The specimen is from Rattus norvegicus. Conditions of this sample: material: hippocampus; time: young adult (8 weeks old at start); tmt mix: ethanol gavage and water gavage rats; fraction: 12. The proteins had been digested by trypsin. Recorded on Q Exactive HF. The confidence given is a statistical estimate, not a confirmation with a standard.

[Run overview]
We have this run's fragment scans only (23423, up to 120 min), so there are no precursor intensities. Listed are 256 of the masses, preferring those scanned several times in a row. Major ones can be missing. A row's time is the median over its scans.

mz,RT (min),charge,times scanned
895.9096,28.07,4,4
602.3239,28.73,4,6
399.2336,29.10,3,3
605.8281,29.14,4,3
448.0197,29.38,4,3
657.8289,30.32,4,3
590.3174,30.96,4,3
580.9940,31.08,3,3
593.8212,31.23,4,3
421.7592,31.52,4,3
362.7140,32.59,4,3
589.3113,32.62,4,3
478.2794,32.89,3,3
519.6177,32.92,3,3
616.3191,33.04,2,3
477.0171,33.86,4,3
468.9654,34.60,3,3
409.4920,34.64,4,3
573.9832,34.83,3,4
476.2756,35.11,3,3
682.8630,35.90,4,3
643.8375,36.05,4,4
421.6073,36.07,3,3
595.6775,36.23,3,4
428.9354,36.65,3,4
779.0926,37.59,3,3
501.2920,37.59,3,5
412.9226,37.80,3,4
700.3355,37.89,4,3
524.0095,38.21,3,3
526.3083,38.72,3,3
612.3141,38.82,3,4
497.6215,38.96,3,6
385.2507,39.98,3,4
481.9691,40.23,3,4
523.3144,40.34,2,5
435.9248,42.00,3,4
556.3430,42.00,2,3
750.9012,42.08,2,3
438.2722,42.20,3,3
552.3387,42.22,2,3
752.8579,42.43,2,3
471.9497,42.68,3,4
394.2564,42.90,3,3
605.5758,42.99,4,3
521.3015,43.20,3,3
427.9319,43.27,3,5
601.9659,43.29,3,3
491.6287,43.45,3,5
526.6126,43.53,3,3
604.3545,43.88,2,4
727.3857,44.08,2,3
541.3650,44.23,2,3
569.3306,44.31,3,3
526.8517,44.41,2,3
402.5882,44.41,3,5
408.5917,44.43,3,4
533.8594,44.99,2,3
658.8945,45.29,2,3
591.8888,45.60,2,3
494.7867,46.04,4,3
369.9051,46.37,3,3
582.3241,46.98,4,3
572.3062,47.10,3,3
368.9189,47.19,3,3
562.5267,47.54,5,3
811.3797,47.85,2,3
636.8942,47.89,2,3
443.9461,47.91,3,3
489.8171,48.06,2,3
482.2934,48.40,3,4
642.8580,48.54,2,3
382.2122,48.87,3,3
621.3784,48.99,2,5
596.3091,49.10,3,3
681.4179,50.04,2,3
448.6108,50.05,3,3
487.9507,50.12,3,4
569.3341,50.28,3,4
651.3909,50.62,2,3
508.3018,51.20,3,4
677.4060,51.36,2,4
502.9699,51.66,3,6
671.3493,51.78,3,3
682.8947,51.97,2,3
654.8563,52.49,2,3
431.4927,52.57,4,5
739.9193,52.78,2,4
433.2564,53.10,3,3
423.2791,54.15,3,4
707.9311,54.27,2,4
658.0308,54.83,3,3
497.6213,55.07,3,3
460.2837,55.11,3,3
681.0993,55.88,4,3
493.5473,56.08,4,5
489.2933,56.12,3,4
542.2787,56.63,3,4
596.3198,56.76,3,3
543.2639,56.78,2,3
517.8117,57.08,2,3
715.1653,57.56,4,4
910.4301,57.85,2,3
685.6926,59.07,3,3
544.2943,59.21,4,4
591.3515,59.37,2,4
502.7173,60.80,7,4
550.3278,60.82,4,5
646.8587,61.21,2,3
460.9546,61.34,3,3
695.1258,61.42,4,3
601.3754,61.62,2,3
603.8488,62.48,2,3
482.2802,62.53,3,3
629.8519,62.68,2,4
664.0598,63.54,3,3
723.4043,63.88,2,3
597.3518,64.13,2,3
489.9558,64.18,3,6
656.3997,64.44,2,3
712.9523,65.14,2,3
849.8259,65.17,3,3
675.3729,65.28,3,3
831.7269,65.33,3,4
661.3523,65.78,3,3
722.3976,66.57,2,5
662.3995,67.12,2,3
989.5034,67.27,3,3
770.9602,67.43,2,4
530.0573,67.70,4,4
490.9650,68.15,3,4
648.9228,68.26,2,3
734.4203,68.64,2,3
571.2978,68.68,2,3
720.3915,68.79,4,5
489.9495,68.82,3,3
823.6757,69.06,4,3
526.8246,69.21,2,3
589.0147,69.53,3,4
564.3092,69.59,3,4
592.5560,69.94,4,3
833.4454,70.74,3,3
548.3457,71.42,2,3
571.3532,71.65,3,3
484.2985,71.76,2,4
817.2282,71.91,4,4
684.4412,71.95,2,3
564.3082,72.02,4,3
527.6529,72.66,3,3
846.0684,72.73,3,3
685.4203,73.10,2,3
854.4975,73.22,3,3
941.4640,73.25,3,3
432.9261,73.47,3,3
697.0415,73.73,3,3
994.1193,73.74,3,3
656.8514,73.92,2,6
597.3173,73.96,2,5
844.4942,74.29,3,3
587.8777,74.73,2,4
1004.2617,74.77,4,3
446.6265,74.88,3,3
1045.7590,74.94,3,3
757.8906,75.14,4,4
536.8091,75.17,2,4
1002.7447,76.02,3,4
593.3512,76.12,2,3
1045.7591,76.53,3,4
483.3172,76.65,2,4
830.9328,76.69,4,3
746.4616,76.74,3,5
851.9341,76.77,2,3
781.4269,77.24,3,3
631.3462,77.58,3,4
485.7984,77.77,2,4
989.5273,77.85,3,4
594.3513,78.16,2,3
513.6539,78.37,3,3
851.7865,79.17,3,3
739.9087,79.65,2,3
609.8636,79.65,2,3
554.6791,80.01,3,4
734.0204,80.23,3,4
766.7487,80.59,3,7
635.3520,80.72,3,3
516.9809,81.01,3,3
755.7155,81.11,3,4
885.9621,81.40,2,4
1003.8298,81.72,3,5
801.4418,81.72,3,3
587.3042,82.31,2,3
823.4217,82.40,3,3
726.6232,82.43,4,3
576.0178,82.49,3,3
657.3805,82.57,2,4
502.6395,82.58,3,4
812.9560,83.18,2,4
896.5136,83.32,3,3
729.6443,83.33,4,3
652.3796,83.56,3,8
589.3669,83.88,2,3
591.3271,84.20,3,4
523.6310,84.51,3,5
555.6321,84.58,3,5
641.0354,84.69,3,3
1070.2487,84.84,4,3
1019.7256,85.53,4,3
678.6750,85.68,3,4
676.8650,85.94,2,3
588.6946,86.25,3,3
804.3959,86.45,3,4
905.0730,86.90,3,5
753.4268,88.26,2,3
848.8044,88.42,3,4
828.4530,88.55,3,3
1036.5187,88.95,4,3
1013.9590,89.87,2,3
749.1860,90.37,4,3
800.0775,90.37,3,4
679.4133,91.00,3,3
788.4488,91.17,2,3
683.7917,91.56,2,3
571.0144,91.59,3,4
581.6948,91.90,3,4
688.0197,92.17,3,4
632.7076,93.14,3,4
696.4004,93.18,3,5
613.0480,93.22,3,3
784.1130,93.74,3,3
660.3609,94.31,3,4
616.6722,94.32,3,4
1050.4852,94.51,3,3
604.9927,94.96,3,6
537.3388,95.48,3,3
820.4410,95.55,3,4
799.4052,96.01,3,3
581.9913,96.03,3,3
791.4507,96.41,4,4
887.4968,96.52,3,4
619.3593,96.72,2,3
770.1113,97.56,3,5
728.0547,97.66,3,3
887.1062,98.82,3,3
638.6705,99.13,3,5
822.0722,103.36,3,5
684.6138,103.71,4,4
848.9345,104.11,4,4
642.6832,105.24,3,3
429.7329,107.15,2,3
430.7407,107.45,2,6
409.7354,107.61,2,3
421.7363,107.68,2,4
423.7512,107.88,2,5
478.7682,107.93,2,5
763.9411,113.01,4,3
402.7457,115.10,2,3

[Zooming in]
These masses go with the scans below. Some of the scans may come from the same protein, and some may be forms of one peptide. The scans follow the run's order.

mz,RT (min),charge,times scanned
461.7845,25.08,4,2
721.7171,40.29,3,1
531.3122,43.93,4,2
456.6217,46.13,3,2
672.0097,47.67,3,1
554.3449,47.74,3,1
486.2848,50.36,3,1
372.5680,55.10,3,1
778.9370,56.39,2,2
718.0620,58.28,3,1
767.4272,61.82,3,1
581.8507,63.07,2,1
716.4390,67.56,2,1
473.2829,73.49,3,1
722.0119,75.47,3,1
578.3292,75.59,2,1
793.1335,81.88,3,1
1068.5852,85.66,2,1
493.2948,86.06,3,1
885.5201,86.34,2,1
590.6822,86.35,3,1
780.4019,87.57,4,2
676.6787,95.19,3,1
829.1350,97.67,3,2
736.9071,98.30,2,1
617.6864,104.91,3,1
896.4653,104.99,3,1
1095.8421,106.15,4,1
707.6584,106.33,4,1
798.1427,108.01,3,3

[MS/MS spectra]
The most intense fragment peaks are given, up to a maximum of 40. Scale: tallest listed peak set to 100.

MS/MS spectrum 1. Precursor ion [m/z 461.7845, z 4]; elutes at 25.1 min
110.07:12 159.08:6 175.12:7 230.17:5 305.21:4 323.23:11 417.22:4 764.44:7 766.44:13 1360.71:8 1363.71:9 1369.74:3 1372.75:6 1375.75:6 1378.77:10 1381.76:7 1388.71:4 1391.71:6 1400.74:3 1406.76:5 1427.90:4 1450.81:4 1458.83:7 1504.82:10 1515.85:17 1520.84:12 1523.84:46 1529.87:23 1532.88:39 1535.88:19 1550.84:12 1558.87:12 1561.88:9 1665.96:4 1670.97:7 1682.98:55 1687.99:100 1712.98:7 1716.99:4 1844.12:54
Peptide: (tmtpro)-K(tmtpro)K(tmtpro)EEQNR
Assignment confidence: 0.90
Marked peaks:
y1: 175.12
cleaved tag: 305.21
y3: 417.22
b4: 1427.90
prec: 1844.12

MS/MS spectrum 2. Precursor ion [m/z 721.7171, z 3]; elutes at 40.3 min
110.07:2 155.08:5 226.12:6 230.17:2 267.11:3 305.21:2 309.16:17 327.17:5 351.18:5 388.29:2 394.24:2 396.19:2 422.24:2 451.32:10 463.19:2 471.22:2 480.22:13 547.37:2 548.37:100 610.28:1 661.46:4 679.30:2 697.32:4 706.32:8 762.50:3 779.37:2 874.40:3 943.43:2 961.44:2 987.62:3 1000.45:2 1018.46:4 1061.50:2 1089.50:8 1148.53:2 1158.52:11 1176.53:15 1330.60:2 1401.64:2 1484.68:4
Peptide: VNHEPEPASGASPGATIPK(tmtpro)
Assignment confidence: 0.99
Marked peaks:
imm. H: 110.07
PG internal: 155.08
PGA internal: 226.12
HE internal: 267.11
cleaved tag: 305.21
PGAT internal: 327.17
b3: 351.18
y1: 451.32
b4-NH3: 463.19
PASGAS internal: 471.22
b4: 480.22
y2: 548.37
y3: 661.46
b6: 706.32
y4: 762.50
b8: 874.40
b9-H2O: 943.43
b9: 961.44
y7: 987.62
b10-H2O: 1000.45
b10: 1018.46
a11: 1061.50
b11: 1089.50
a12: 1148.53
b12-H2O: 1158.52
b12: 1176.53
b14: 1330.60
b15: 1401.64
b16-H2O: 1484.68

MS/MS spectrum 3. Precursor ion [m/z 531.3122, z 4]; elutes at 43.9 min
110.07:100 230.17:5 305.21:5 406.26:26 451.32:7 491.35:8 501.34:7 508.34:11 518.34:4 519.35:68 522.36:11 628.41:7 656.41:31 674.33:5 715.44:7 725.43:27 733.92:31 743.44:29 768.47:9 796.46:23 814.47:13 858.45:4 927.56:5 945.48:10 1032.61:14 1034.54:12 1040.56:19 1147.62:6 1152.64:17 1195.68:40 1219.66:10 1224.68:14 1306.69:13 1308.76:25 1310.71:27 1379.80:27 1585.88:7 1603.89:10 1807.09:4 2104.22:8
Peptide: (tmtpro)-TLHSAIYAARPDAK(tmtpro)
Assignment confidence: 0.99
Marked peaks:
imm. H: 110.07
cleaved tag: 305.21
b1: 406.26
y1: 451.32
a2: 491.35
b2-H2O: 501.34
b2: 519.35
y2: 522.36
a3: 628.41
b3: 656.41
a4: 715.44
b4-H2O: 725.43
y11++: 733.92
b4: 743.44
b5-H2O: 796.46
b5: 814.47
b6: 927.56
y7: 1032.61
y8: 1195.68
y9: 1308.76
y10: 1379.80
y12-H2O: 1585.88
y12: 1603.89

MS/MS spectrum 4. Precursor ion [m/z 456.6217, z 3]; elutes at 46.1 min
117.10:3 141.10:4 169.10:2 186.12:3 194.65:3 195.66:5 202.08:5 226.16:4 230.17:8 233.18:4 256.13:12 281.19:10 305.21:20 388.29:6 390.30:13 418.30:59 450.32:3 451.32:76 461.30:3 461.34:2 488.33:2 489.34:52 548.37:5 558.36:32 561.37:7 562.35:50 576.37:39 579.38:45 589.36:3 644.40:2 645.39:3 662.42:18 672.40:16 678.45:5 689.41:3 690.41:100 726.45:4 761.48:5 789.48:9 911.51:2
Peptide: (tmtpro)-IASNVQK(tmtpro)
Assignment confidence: 0.99
Marked peaks:
SN internal: 202.08
y1++: 226.16
cleaved tag: 305.21
a1: 390.30
b1: 418.30
y1: 451.32
a2: 461.34
b2: 489.34
a3: 548.37
b3-H2O: 558.36
y2-H2O: 561.37
y2-NH3: 562.35
b3: 576.37
y2: 579.38
a4: 662.42
b4-H2O: 672.40
y3: 678.45
b4: 690.41
a5: 761.48
b5: 789.48

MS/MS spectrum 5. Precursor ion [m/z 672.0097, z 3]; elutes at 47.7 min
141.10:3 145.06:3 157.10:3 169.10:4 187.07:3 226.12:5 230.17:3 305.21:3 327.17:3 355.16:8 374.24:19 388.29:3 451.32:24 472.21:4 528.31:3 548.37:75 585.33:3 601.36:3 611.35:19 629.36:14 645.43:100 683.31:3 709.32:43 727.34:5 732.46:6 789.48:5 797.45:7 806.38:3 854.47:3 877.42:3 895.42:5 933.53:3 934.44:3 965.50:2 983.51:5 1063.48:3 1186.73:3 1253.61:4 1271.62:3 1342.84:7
Peptide: (tmtpro)-S(ph)PGTPAGEGSGSPPK(tmtpro)
Assignment confidence: 0.99
Marked peaks:
PA-CO internal: 141.10
GS internal: 145.06
PA internal: 169.10
GE internal: 187.07
PAG internal: 226.12
cleaved tag: 305.21
GTPA internal: 327.17
PAGE internal: 355.16
y1: 451.32
b1: 472.21
b3-H3PO4: 528.31
y2: 548.37
b4-H3PO4: 629.36
y3: 645.43
b4-H2O: 709.32
b4: 727.34
y4: 732.46
y5: 789.48
b6-H3PO4: 797.45
b5-H2O: 806.38
b7-H3PO4: 854.47
b6-H2O: 877.42
b6: 895.42
y7: 933.53
b7-H2O: 934.44
b8-H3PO4: 983.51
b8-H2O: 1063.48
b12-H3PO4: 1271.62

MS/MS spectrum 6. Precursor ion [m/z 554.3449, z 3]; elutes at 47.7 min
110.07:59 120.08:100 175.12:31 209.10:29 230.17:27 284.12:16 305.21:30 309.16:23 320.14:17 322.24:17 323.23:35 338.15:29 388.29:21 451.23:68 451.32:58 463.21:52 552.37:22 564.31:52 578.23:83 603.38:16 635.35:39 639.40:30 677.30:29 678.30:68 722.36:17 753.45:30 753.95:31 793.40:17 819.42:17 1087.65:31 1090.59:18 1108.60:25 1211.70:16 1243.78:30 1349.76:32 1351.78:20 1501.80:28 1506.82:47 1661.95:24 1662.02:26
Peptide: no peptide assigned

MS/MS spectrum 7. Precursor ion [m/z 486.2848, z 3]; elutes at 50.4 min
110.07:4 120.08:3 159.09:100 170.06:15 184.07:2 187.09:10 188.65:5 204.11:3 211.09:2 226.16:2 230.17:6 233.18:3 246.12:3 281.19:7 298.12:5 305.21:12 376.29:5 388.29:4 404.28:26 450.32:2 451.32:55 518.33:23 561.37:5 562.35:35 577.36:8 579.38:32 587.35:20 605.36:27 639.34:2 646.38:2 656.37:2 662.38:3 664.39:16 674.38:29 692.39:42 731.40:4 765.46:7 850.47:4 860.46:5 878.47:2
Peptide: (tmtpro)-VNSSWQK(tmtpro)
Assignment confidence: 0.99
Marked peaks:
imm. W: 159.09
y1++: 226.16
cleaved tag: 305.21
a1: 376.29
b1: 404.28
y1: 451.32
b2: 518.33
y2-H2O: 561.37
y2-NH3: 562.35
a3: 577.36
y2: 579.38
b3-H2O: 587.35
b3: 605.36
a4: 664.39
b4-H2O: 674.38
b4: 692.39
y3: 765.46
a5: 850.47
b5-H2O: 860.46
b5: 878.47

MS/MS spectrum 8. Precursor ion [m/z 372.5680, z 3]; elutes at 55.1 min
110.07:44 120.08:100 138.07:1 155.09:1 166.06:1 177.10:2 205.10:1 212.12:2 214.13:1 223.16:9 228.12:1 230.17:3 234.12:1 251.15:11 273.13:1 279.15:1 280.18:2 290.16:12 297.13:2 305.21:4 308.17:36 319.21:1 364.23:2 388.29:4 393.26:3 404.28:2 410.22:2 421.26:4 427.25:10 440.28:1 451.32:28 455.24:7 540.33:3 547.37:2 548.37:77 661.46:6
Peptide: FGLHLPK(tmtpro)
Assignment confidence: 0.90
Marked peaks:
imm. H: 110.07
imm. F: 120.08
a2: 177.10
b2: 205.10
LH-CO internal: 223.16
b4++: 228.12
LH internal: 251.15
cleaved tag: 305.21
GLH internal: 308.17
LHL internal: 364.23
GLHL internal: 421.26
a4: 427.25
y1: 451.32
b4: 455.24
y2: 548.37
y3: 661.46

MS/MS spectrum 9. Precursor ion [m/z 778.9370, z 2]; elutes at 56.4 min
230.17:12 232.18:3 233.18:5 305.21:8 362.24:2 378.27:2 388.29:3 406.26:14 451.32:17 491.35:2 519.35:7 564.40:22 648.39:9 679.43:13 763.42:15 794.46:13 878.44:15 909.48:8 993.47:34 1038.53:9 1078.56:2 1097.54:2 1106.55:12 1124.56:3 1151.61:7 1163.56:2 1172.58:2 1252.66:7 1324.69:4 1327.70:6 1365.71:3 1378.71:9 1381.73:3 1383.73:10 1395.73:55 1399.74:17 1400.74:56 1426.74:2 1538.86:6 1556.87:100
Peptide: (tmtpro)-TIEDDDLK(tmtpro)
Assignment confidence: 0.99
Marked peaks:
cleaved tag: 305.21
a1: 378.27
b1: 406.26
y1: 451.32
a2: 491.35
b2: 519.35
y2: 564.40
b3: 648.39
y3: 679.43
b4: 763.42
y4: 794.46
b5: 878.44
y5: 909.48
b6: 993.47
y6: 1038.53
a7: 1078.56
b7: 1106.55
y7: 1151.61
prec: 1556.87

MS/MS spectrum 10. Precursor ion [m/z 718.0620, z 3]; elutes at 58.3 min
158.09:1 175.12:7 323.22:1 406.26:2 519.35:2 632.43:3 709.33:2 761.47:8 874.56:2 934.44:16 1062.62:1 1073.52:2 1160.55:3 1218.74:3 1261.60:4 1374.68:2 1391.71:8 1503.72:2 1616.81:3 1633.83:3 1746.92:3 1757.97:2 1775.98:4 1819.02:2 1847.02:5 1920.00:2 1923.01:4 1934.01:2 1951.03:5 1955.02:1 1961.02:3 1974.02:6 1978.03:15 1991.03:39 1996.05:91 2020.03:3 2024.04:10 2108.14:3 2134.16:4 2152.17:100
Peptide: (tmtpro)-TILEITSRPQASSSAMR
Assignment confidence: 0.99
Marked peaks:
y1-NH3: 158.09
y1: 175.12
b1: 406.26
b2: 519.35
b3: 632.43
y7: 709.33
b4: 761.47
b5: 874.56
y9: 934.44
y10-NH3: 1073.52
y11-NH3: 1160.55
b8: 1218.74
y12-NH3: 1261.60
y13-NH3: 1374.68
y13: 1391.71
y14-NH3: 1503.72
y15-NH3: 1616.81
y15: 1633.83
y16: 1746.92
b14-H2O: 1757.97
b14: 1775.98
a15: 1819.02
b15: 1847.02
b16-NH3: 1961.02
prec: 2152.17

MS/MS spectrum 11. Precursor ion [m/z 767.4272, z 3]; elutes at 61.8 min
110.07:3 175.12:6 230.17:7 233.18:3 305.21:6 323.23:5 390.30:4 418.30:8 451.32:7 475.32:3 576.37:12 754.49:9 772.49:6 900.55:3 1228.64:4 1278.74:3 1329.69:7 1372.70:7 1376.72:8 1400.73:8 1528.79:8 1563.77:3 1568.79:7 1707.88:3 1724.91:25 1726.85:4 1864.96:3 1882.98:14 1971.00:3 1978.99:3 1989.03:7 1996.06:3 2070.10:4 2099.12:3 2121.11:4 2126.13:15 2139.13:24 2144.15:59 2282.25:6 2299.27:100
Peptide: (tmtpro)-IGTPVQATNMNDFK(tmtpro)R
Assignment confidence: 0.99
Marked peaks:
y1: 175.12
cleaved tag: 305.21
a1: 390.30
b1: 418.30
b2: 475.32
b3: 576.37
y3: 754.49
b5: 772.49
b6: 900.55
y7: 1228.64
y8: 1329.69
y9: 1400.73
y10: 1528.79
y12-NH3: 1707.88
y12: 1724.91
y14-H2O: 1864.96
y14: 1882.98

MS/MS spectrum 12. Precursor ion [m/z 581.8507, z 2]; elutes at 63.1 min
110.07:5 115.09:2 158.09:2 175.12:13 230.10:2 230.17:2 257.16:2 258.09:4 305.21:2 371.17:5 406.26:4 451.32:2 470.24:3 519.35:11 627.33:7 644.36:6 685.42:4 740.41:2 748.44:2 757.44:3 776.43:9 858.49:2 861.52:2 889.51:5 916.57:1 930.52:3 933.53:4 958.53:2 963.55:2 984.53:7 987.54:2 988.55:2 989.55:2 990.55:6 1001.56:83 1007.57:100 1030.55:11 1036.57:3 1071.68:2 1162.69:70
Peptide: (tmtpro)-TLPC(cam)LVR
Assignment confidence: 0.99
Marked peaks:
y1-NH3: 158.09
y1: 175.12
y2-NH3: 257.16
cleaved tag: 305.21
b1: 406.26
b2: 519.35
y5-NH3: 627.33
y5: 644.36
y6-NH3: 740.41
a4: 748.44
y6: 757.44
b4: 776.43
a5: 861.52
b5: 889.51
prec: 1162.69

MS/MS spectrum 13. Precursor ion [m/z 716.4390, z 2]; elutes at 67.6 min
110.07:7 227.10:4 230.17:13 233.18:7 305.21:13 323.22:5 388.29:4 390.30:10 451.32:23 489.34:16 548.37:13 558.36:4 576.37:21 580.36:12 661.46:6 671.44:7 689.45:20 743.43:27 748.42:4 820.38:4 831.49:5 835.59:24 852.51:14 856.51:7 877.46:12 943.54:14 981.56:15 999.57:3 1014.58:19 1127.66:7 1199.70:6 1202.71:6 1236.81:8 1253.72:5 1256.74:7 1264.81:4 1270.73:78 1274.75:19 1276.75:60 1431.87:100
Peptide: (tmtpro)-LASIYEK(tmtpro)
Assignment confidence: 0.50
Could also be: (tmtpro)-LASLYEK(tmtpro) (0.50)
These differ only by I and L, which have the same mass.
Marked peaks for the first candidate:
cleaved tag: 305.21
a1: 390.30
y1: 451.32
b2: 489.34
a3: 548.37
b3-H2O: 558.36
b3: 576.37
y2: 580.36
a4: 661.46
b4-H2O: 671.44
b4: 689.45
y3: 743.43
b5: 852.51
y4: 856.51
y5: 943.54
b6: 981.56
y6: 1014.58
prec: 1431.87

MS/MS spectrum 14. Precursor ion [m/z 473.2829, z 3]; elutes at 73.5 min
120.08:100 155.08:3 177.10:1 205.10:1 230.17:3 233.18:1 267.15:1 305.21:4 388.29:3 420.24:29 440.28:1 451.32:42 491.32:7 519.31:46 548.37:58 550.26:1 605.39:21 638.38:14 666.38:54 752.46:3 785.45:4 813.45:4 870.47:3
Peptide: (tmtpro)-DVFFGPK(tmtpro)
Assignment confidence: 0.99
Marked peaks:
imm. F: 120.08
GP internal: 155.08
FG-CO internal: 177.10
FG internal: 205.10
cleaved tag: 305.21
b1: 420.24
y1: 451.32
a2: 491.32
b2: 519.31
y2: 548.37
y3: 605.39
a3: 638.38
b3: 666.38
y4: 752.46
a4: 785.45
b4: 813.45
b5: 870.47

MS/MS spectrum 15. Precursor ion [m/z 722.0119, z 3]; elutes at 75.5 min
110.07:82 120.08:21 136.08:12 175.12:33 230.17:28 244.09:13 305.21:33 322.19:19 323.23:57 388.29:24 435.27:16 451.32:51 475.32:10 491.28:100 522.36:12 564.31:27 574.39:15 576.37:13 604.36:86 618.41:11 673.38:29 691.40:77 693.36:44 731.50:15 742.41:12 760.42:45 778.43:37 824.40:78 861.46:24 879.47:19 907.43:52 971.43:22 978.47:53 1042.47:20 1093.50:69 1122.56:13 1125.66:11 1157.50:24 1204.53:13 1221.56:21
Peptide: (tmtpro)-GEISSTQDAM(ox)MEEIFR
Assignment confidence: 0.95
Marked peaks:
imm. F: 120.08
y1: 175.12
QD internal: 244.09
cleaved tag: 305.21
y2: 322.19
y3: 435.27
b2: 491.28
y4: 564.31
a3: 576.37
b3: 604.36
b4-H2O: 673.38
b4: 691.40
y5: 693.36
b5-H2O: 760.42
b5: 778.43
y6: 824.40
b6-H2O: 861.46
b6: 879.47
y7-CH4SO: 907.43
y7: 971.43
y8-CH4SO: 978.47
y8: 1042.47
y9-CH4SO: 1093.50
b8: 1122.56
y9: 1157.50
y10-CH4SO: 1221.56

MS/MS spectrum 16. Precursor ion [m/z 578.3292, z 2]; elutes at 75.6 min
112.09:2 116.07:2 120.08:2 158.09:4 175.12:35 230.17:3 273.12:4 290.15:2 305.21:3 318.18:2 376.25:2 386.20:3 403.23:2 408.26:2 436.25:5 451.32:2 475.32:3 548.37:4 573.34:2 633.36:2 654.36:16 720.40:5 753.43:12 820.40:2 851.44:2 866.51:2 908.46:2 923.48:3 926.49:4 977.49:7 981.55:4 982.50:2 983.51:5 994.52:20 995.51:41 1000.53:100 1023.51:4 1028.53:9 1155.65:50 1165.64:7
Peptide: (tmtpro)-MFAVLDR
Assignment confidence: 0.99
Marked peaks:
imm. R-NH3: 112.09
imm. F: 120.08
y1-NH3: 158.09
y1: 175.12
y2-NH3: 273.12
y2: 290.15
cleaved tag: 305.21
FAV internal: 318.18
y3-NH3: 386.20
y3: 403.23
a1: 408.26
b1: 436.25
y5: 573.34
b3: 654.36
y6: 720.40
b4: 753.43
b5: 866.51
b6: 981.55
prec: 1155.65

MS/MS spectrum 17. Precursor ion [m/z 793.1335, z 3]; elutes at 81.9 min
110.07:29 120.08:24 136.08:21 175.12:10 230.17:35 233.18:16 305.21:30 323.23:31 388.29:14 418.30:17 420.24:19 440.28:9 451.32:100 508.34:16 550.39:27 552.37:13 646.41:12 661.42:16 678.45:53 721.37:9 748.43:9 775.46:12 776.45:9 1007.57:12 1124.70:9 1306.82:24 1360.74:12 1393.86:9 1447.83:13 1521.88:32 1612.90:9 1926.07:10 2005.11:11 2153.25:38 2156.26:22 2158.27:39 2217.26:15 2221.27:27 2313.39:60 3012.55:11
Peptide: (tmtpro)-LIDK(tmtpro)LDSLM(ox)SEGK(tmtpro)
Assignment confidence: 0.99
Marked peaks:
cleaved tag: 305.21
b1: 418.30
y1: 451.32
y2: 508.34
b3: 646.41
IDK(tmtpro) internal: 661.42
DK(tmtpro)LD internal: 776.45
y7-CH4SO: 1007.57
b6: 1306.82
b7: 1393.86

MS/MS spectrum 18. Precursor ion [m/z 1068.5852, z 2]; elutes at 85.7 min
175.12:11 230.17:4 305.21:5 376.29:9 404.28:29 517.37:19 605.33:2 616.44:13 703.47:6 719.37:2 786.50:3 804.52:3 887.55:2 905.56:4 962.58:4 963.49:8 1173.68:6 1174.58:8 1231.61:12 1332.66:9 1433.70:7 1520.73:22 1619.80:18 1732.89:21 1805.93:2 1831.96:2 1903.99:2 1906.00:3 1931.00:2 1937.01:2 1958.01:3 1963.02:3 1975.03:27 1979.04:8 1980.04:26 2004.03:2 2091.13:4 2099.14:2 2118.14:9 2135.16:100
Peptide: (tmtpro)-VIVSTTGPNPFNTLTDR
Assignment confidence: 0.99
Marked peaks:
y1: 175.12
cleaved tag: 305.21
a1: 376.29
b1: 404.28
b2: 517.37
y5: 605.33
b3: 616.44
b4: 703.47
y6: 719.37
b5-H2O: 786.50
b5: 804.52
b6-H2O: 887.55
b6: 905.56
b7: 962.58
y8: 963.49
b9: 1173.68
y10: 1174.58
y11: 1231.61
y12: 1332.66
y13: 1433.70
y14: 1520.73
y15: 1619.80
y16: 1732.89

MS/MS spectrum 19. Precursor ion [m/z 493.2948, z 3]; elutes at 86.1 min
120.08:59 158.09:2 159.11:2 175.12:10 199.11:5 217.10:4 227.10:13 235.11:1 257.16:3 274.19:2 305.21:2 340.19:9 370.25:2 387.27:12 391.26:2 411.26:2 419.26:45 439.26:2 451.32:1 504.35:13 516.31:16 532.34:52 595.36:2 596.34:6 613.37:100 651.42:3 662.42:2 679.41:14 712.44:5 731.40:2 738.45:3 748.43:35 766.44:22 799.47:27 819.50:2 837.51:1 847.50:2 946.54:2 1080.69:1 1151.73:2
Peptide: (tmtpro)-NIFSVPEIVR
Assignment confidence: 0.99
Marked peaks:
imm. F: 120.08
y1-NH3: 158.09
y1: 175.12
PE-CO internal: 199.11
FS-H2O internal: 217.10
PE internal: 227.10
FS internal: 235.11
y2-NH3: 257.16
y2: 274.19
cleaved tag: 305.21
PEI internal: 340.19
y3-NH3: 370.25
y3: 387.27
a1: 391.26
b1: 419.26
VPEI internal: 439.26
a2: 504.35
y4: 516.31
b2: 532.34
y5-H2O: 595.36
y5-NH3: 596.34
y5: 613.37
a3: 651.42
b3: 679.41
y6: 712.44
a4: 738.45
b4-H2O: 748.43
b4: 766.44
y7: 799.47
b5-H2O: 847.50
y8: 946.54

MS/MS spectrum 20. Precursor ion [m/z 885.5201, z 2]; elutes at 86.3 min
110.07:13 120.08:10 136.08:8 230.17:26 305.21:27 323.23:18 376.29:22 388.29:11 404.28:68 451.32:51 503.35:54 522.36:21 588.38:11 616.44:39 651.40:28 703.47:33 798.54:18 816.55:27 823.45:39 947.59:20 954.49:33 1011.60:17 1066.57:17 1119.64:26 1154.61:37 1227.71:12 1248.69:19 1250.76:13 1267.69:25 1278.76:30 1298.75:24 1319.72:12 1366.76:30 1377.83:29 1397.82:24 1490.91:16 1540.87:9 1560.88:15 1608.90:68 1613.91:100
Peptide: (tmtpro)-VVLSLMGDEAK(tmtpro)
Assignment confidence: 0.99
Marked peaks:
cleaved tag: 305.21
a1: 376.29
b1: 404.28
y1: 451.32
b2: 503.35
y2: 522.36
b3: 616.44
y3: 651.40
b4: 703.47
b5-H2O: 798.54
b5: 816.55
y5: 823.45
b6: 947.59
y6: 954.49
b8: 1119.64
y8: 1154.61
b9: 1248.69
y9: 1267.69
b10: 1319.72
y10: 1366.76

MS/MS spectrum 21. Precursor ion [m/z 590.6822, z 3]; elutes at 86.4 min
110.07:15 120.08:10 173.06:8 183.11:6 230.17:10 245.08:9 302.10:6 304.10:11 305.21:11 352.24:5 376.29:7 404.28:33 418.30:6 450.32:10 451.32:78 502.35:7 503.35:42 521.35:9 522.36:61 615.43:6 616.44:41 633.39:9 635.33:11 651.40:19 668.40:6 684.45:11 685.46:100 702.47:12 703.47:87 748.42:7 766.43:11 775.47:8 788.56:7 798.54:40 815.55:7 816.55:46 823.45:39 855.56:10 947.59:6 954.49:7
Same neutral mass as scan 20, at another charge and at about the same time. Shared peaks include scan 20's b4, b5, b6, y1, y2, y3, y5 and y6.
Peptide: (tmtpro)-VVLSLMGDEAK(tmtpro)
Assignment confidence: 0.99
Marked peaks:
GD internal: 173.06
DE internal: 245.08
GDE internal: 302.10
MGD internal: 304.10
cleaved tag: 305.21
a1: 376.29
b1: 404.28
y1: 451.32
b2: 503.35
y2: 522.36
b3: 616.44
y3-H2O: 633.39
y3: 651.40
b4-H2O: 685.46
b4: 703.47
y4-H2O: 748.42
y4: 766.43
a5: 788.56
b5-H2O: 798.54
b5: 816.55
y5: 823.45
b6: 947.59
y6: 954.49

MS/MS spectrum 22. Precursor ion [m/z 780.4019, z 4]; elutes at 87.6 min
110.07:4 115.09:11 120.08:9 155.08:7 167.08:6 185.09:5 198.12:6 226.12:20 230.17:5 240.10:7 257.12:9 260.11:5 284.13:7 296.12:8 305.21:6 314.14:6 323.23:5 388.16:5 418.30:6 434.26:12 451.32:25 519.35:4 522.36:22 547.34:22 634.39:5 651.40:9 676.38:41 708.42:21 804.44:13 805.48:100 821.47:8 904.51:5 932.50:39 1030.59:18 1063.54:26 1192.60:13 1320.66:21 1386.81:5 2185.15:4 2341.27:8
Peptide: (tmtpro)-ELEQQMQQILDDPSEPQPGEAK(tmtpro)
Assignment confidence: 0.99
Marked peaks:
PG internal: 155.08
PS-H2O internal: 167.08
PS internal: 185.09
PQ-CO internal: 198.12
PQ internal: 226.12
QQ internal: 257.12
QM internal: 260.11
PGE internal: 284.13
PSE-H2O internal: 296.12
cleaved tag: 305.21
PSE internal: 314.14
QQM internal: 388.16
b1: 434.26
y1: 451.32
a2: 519.35
y2: 522.36
b2: 547.34
y3: 651.40
b3: 676.38
y4: 708.42
b4: 804.44
y5: 805.48
a5: 904.51
b5: 932.50
y7: 1030.59
b6: 1063.54

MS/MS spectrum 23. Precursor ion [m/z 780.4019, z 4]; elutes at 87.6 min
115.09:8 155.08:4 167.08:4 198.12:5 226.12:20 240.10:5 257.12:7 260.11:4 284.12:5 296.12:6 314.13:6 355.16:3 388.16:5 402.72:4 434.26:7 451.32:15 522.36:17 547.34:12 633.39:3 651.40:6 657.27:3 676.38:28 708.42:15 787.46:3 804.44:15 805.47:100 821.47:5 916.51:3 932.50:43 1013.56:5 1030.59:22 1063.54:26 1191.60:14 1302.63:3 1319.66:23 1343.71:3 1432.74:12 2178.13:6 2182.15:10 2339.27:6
Same precursor as scan 22 and at about the same time. Shared peaks include that scan's b5, b6, y1, y2, y3, y4, y5 and y7.
Peptide: (tmtpro)-ELEQQMQQILDDPSEPQPGEAK(tmtpro)
Assignment confidence: 0.99
Marked peaks:
PG internal: 155.08
PQ-CO internal: 198.12
PQ internal: 226.12
QQ internal: 257.12
QM internal: 260.11
PGE internal: 284.12
PSE-H2O internal: 296.12
PSE internal: 314.13
EPQ internal: 355.16
QQM internal: 388.16
b1: 434.26
y1: 451.32
y2: 522.36
b2: 547.34
y3-H2O: 633.39
y3: 651.40
b3: 676.38
y4: 708.42
y5-H2O: 787.46
b4: 804.44
y5: 805.47
y6-NH3: 916.51
b5: 932.50
y7-NH3: 1013.56
y7: 1030.59
b6: 1063.54
b7: 1191.60
b8-NH3: 1302.63
b8: 1319.66
y10: 1343.71
b9: 1432.74

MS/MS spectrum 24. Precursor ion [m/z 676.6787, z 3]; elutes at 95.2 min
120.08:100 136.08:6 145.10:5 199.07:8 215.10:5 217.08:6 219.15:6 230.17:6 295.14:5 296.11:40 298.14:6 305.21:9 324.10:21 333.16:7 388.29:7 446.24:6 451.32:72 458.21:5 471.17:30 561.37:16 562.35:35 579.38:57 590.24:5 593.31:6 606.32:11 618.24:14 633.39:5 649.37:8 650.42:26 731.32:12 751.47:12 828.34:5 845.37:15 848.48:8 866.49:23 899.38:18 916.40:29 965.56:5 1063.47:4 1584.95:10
Peptide: C(cam)YFFLNAFVDTAQK(tmtpro)
Assignment confidence: 0.99
Marked peaks:
imm. F: 120.08
imm. Y: 136.08
DT-H2O internal: 199.07
VD internal: 215.10
DT internal: 217.08
FF internal: 295.14
a2: 296.11
cleaved tag: 305.21
b2: 324.10
NAF internal: 333.16
FLNA internal: 446.24
y1: 451.32
YFF internal: 458.21
b3: 471.17
y2-H2O: 561.37
y2-NH3: 562.35
y2: 579.38
a4: 590.24
b4: 618.24
y3-NH3: 633.39
y3: 650.42
b5: 731.32
y4: 751.47
b6-NH3: 828.34
b6: 845.37
y5-H2O: 848.48
y5: 866.49
b7-NH3: 899.38
b7: 916.40
y6: 965.56
b8: 1063.47

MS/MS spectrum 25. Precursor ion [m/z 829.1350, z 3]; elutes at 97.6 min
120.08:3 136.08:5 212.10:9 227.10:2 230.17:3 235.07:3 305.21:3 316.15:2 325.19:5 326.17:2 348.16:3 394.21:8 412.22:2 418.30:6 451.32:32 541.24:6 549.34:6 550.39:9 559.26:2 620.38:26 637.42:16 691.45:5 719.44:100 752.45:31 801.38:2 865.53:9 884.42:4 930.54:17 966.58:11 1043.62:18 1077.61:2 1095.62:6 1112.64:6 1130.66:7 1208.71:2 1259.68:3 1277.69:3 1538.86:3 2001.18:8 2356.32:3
Peptide: (tmtpro)-LMAVPNLSM(ox)LETIDSVK(tmtpro)
Assignment confidence: 0.99
Marked peaks:
PN internal: 212.10
SM(ox) internal: 235.07
cleaved tag: 305.21
IDS internal: 316.15
PNL internal: 325.19
LSM(ox) internal: 348.16
PNLS internal: 412.22
b1: 418.30
y1: 451.32
b2: 549.34
y2: 550.39
PNLSM(ox) internal: 559.26
b3: 620.38
y3: 637.42
a4: 691.45
b4: 719.44
y4: 752.45
y5: 865.53
b6: 930.54
y6: 966.58
b7: 1043.62
y7-H2O: 1077.61
y7: 1095.62
b8-H2O: 1112.64
b8: 1130.66
y8: 1208.71
b9-H2O: 1259.68
b9: 1277.69

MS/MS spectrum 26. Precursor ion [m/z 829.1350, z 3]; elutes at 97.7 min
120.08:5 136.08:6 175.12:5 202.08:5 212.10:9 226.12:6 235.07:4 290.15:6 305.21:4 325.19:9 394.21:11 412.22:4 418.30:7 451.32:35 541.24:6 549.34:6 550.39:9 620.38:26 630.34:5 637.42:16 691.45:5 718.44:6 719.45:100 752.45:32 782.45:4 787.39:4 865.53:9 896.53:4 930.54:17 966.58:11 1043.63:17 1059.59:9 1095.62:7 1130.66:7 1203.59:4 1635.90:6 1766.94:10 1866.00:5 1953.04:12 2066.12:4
Same precursor as scan 25 and at about the same time. Shared peaks include that scan's b8, y1, y2, y3, y4, y5, y6 and y7.
Peptide: (tmtpro)-LMAVPNLSM(ox)LETIDSVK(tmtpro)
Assignment confidence: 0.99
Marked peaks:
PN internal: 212.10
SM(ox) internal: 235.07
cleaved tag: 305.21
PNL internal: 325.19
PNLS internal: 412.22
b1: 418.30
y1: 451.32
b2: 549.34
y2: 550.39
b3: 620.38
y3: 637.42
a4: 691.45
b4: 719.45
y4: 752.45
y5: 865.53
b6: 930.54
y6: 966.58
b7: 1043.63
y7: 1095.62
b8: 1130.66

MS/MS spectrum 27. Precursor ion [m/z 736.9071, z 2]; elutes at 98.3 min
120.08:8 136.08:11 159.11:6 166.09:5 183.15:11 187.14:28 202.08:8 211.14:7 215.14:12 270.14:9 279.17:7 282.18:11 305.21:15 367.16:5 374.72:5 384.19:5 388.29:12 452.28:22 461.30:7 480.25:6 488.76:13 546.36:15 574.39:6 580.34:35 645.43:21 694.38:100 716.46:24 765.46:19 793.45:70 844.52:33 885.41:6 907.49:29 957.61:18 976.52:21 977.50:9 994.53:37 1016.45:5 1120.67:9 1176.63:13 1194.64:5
Peptide: (tmtpro)-FQNVNSVTLF
Assignment confidence: 0.99
Marked peaks:
imm. F: 120.08
y1: 166.09
TL-CO internal: 187.14
NS internal: 202.08
TL internal: 215.14
y2: 279.17
cleaved tag: 305.21
b1: 452.28
b2: 580.34
b3: 694.38
a4: 765.46
b4: 793.45
b5: 907.49
b6-H2O: 976.52
b6-NH3: 977.50
b6: 994.53
b8-H2O: 1176.63
b8: 1194.64

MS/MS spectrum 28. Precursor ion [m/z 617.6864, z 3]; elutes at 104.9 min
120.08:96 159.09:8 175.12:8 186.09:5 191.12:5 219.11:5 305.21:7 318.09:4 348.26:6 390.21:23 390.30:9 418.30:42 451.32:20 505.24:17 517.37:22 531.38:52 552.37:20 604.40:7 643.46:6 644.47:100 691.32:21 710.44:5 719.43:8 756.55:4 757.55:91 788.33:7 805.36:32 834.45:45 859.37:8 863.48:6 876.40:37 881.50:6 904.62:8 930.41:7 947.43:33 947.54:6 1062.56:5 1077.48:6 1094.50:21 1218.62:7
Peptide: (tmtpro)-ILLLFAANWDQSR
Assignment confidence: 0.99
Marked peaks:
imm. F: 120.08
imm. W: 159.09
y1: 175.12
AN internal: 186.09
FA-CO internal: 191.12
FA internal: 219.11
cleaved tag: 305.21
y3: 390.21
a1: 390.30
b1: 418.30
y4: 505.24
b2: 531.38
b3: 644.47
y5: 691.32
b4: 757.55
y6-NH3: 788.33
y6: 805.36
y7-NH3: 859.37
y7: 876.40
b5: 904.62
y8-NH3: 930.41
y8: 947.43
y9-NH3: 1077.48
y9: 1094.50

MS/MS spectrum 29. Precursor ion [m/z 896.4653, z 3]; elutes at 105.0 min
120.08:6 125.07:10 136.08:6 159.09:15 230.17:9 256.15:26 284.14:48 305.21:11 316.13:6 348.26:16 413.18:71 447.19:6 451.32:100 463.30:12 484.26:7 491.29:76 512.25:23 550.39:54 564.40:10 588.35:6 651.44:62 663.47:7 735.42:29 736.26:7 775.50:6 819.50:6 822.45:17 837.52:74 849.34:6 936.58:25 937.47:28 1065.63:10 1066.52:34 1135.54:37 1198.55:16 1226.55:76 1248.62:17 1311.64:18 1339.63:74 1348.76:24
Peptide: (tmtpro)-WPFSDEC(cam)IPWEVWTVK(tmtpro)
Assignment confidence: 0.99
Marked peaks:
imm. F: 120.08
imm. W: 159.09
PW-CO internal: 256.15
PW internal: 284.14
cleaved tag: 305.21
WE internal: 316.13
PWE internal: 413.18
PFSD internal: 447.19
y1: 451.32
a1: 463.30
b1: 491.29
PWEV internal: 512.25
y2: 550.39
b2: 588.35
y3: 651.44
b3: 735.42
PFSDEC(cam) internal: 736.26
y4-H2O: 819.50
b4: 822.45
y4: 837.52
y5: 936.58
b5: 937.47
y6: 1065.63
b6: 1066.52
a7: 1198.55
b7: 1226.55
a8: 1311.64
b8: 1339.63
y8: 1348.76

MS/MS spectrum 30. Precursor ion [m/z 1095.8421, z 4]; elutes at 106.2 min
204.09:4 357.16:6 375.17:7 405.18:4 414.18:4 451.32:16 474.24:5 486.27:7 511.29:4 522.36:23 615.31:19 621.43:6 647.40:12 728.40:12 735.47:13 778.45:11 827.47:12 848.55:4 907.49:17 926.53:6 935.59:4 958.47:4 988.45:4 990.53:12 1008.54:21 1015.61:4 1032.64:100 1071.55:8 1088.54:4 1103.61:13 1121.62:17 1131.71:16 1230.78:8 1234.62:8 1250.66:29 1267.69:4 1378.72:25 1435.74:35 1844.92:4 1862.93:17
Peptide: (tmtpro)-QTIMETLEQGPMQASPNYVPIFQEIVVPSLNVAK(tmtpro)
Assignment confidence: 0.98
Marked peaks:
PMQ internal: 357.16
PNY internal: 375.17
FQE internal: 405.18
QGPM internal: 414.18
y1: 451.32
PNYV internal: 474.24
PIFQ internal: 486.27
PSLNV internal: 511.29
y2: 522.36
PIFQE internal: 615.31
y3: 621.43
b3: 647.40
PIFQEI internal: 728.40
y4: 735.47
b4: 778.45
y5: 848.55
b5: 907.49
y6: 935.59
b6-H2O: 990.53
b6: 1008.54
y7-NH3: 1015.61
y7: 1032.64
b7-H2O: 1103.61
b7: 1121.62
y8: 1131.71
y9: 1230.78
b8: 1250.66
b9: 1378.72
b10: 1435.74
b14-H2O: 1844.92
b14: 1862.93

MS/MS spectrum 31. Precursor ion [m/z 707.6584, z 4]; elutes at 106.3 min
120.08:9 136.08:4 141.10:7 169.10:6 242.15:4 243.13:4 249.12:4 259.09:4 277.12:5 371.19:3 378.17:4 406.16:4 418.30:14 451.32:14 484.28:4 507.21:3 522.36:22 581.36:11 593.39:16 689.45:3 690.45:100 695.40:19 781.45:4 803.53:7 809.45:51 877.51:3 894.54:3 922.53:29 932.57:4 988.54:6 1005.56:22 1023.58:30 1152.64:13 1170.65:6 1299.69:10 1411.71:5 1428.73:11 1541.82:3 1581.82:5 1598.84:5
Peptide: (tmtpro)-LYNNITFEELGALLEIPAAK(tmtpro)
Assignment confidence: 0.99
Marked peaks:
imm. F: 120.08
imm. Y: 136.08
PA-CO internal: 141.10
PA internal: 169.10
LGA internal: 242.15
EL internal: 243.13
TF internal: 249.12
EE internal: 259.09
FE internal: 277.12
ELGA internal: 371.19
TFE internal: 378.17
FEE internal: 406.16
b1: 418.30
y1: 451.32
TFEE internal: 507.21
y2: 522.36
b2: 581.36
y3: 593.39
y4: 690.45
b3: 695.40
a4: 781.45
y5: 803.53
b4: 809.45
a5: 894.54
b5: 922.53
y6: 932.57
b6-H2O: 1005.56
b6: 1023.58
b7-H2O: 1152.64
b7: 1170.65
b8: 1299.69
b9-NH3: 1411.71
b9: 1428.73
b10: 1541.82
b11-NH3: 1581.82
b11: 1598.84

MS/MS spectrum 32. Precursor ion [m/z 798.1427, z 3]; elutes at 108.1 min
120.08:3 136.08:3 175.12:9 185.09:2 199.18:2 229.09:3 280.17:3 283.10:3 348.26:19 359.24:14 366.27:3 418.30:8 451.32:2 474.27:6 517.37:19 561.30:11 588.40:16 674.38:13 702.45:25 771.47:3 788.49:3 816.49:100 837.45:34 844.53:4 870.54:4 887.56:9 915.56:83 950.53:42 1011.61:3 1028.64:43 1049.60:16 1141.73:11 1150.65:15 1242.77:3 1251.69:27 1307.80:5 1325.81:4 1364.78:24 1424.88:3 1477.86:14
Peptide: (tmtpro)-LVANNVIITTVLYLSDALR
Assignment confidence: 0.99
Marked peaks:
imm. Y: 136.08
y1: 175.12
NN internal: 229.09
y3: 359.24
b1: 418.30
y4: 474.27
b2: 517.37
y5: 561.30
b3: 588.40
y6: 674.38
b4: 702.45
a5: 788.49
b5: 816.49
y7: 837.45
a6: 887.56
b6: 915.56
y8: 950.53
b7-NH3: 1011.61
b7: 1028.64
y9: 1049.60
b8: 1141.73
y10: 1150.65
b9: 1242.77
y11: 1251.69
b10-H2O: 1325.81
y12: 1364.78
b11-H2O: 1424.88
y13: 1477.86

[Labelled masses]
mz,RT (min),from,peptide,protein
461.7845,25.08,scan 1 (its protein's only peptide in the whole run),(tmtpro)-K(tmtpro)K(tmtpro)EEQNR,Qki (rests on one peptide)
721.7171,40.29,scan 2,VNHEPEPASGASPGATIPK(tmtpro),Bin1
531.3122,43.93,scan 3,(tmtpro)-TLHSAIYAARPDAK(tmtpro),Add1
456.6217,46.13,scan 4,(tmtpro)-IASNVQK(tmtpro),Bin1
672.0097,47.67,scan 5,(tmtpro)-S(ph)PGTPAGEGSGSPPK(tmtpro),Add1
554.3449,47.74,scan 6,unassigned,-
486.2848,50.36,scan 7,(tmtpro)-VNSSWQK(tmtpro),Plpbp
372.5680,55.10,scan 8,FGLHLPK(tmtpro),Yjefn3
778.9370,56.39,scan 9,(tmtpro)-TIEDDDLK(tmtpro),Ppm1h
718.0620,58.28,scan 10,(tmtpro)-TILEITSRPQASSSAMR,Dock4
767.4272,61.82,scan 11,(tmtpro)-IGTPVQATNMNDFK(tmtpro)R,Txnl1
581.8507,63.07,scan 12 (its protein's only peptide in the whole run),(tmtpro)-TLPC(cam)LVR,Armc8 (rests on one peptide)
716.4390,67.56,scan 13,(tmtpro)-LASIYEK(tmtpro) (I or L uncertain),Cops4
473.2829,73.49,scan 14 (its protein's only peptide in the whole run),(tmtpro)-DVFFGPK(tmtpro),Scrg1 (rests on one peptide)
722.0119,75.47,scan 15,(tmtpro)-GEISSTQDAM(ox)MEEIFR,Blmh
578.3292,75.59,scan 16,(tmtpro)-MFAVLDR,Exoc3
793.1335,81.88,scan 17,(tmtpro)-LIDK(tmtpro)LDSLM(ox)SEGK(tmtpro),Dock4
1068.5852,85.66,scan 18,(tmtpro)-VIVSTTGPNPFNTLTDR,Add1
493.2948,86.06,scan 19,(tmtpro)-NIFSVPEIVR,Exoc3
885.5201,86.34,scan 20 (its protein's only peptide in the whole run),(tmtpro)-VVLSLMGDEAK(tmtpro),Akap1 (rests on one peptide)
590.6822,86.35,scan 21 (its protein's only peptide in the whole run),(tmtpro)-VVLSLMGDEAK(tmtpro),Akap1 (rests on one peptide)
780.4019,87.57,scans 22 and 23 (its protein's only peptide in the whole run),(tmtpro)-ELEQQMQQILDDPSEPQPGEAK(tmtpro),Cpt1a (rests on one peptide)
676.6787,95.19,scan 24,C(cam)YFFLNAFVDTAQK(tmtpro),Blmh
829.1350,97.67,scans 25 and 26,(tmtpro)-LMAVPNLSM(ox)LETIDSVK(tmtpro),Plpbp
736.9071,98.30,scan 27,(tmtpro)-FQNVNSVTLF,Txnl1
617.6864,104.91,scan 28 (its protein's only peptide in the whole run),(tmtpro)-ILLLFAANWDQSR,Clvs1 (rests on one peptide)
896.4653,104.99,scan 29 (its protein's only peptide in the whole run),(tmtpro)-WPFSDEC(cam)IPWEVWTVK(tmtpro),Atg101 (rests on one peptide)
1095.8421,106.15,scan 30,(tmtpro)-QTIMETLEQGPMQASPNYVPIFQEIVVPSLNVAK(tmtpro),Exoc3
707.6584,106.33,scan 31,(tmtpro)-LYNNITFEELGALLEIPAAK(tmtpro),Cops4
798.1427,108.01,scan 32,(tmtpro)-LVANNVIITTVLYLSDALR,Dock4

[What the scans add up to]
- Scans 2 and 4: 2 peptides of Myc box-dependent-interacting protein 1 (Bin1, O08839). These scans cover residues 14-20 and 313-331 of its 588 residues.
- Scans 3, 5 and 18: 3 peptides of Alpha-adducin (Add1, Q63028). These scans cover residues 222-235, 355-369 and 554-570 of its 735 residues.
- Scans 7, 25 and 26: 2 peptides of Pyridoxal phosphate homeostasis protein (Plpbp, A0ABK0LN13). These scans cover residues 105-121 and 126-132 of its 297 residues.
- Scans 10, 17 and 32: 3 peptides of Dedicator of cytokinesis protein 4 (Dock4, A0A8I5ZNR8). These scans cover residues 889-905, 973-991 and 1110-1122 of its 1978 residues.
- Scans 11 and 27: 2 peptides of Thioredoxin-like protein 1 (Txnl1, Q920J4). These scans cover residues 238-247 and 266-280 of its 289 residues.
- Scans 13 and 31: 2 peptides of COP9 signalosome complex subunit 4 (Cops4, Q68FS2). These scans cover residues 110-116 and 315-334 of its 406 residues.
- Scans 15 and 24: 2 peptides of Bleomycin hydrolase (Blmh, P70645). These scans cover residues 111-124 and 203-218 of its 454 residues.
- Scans 16, 19 and 30: 3 peptides of Exocyst complex component 3 (Exoc3, Q62825). These scans cover residues 128-137, 258-264 and 719-752 of its 755 residues.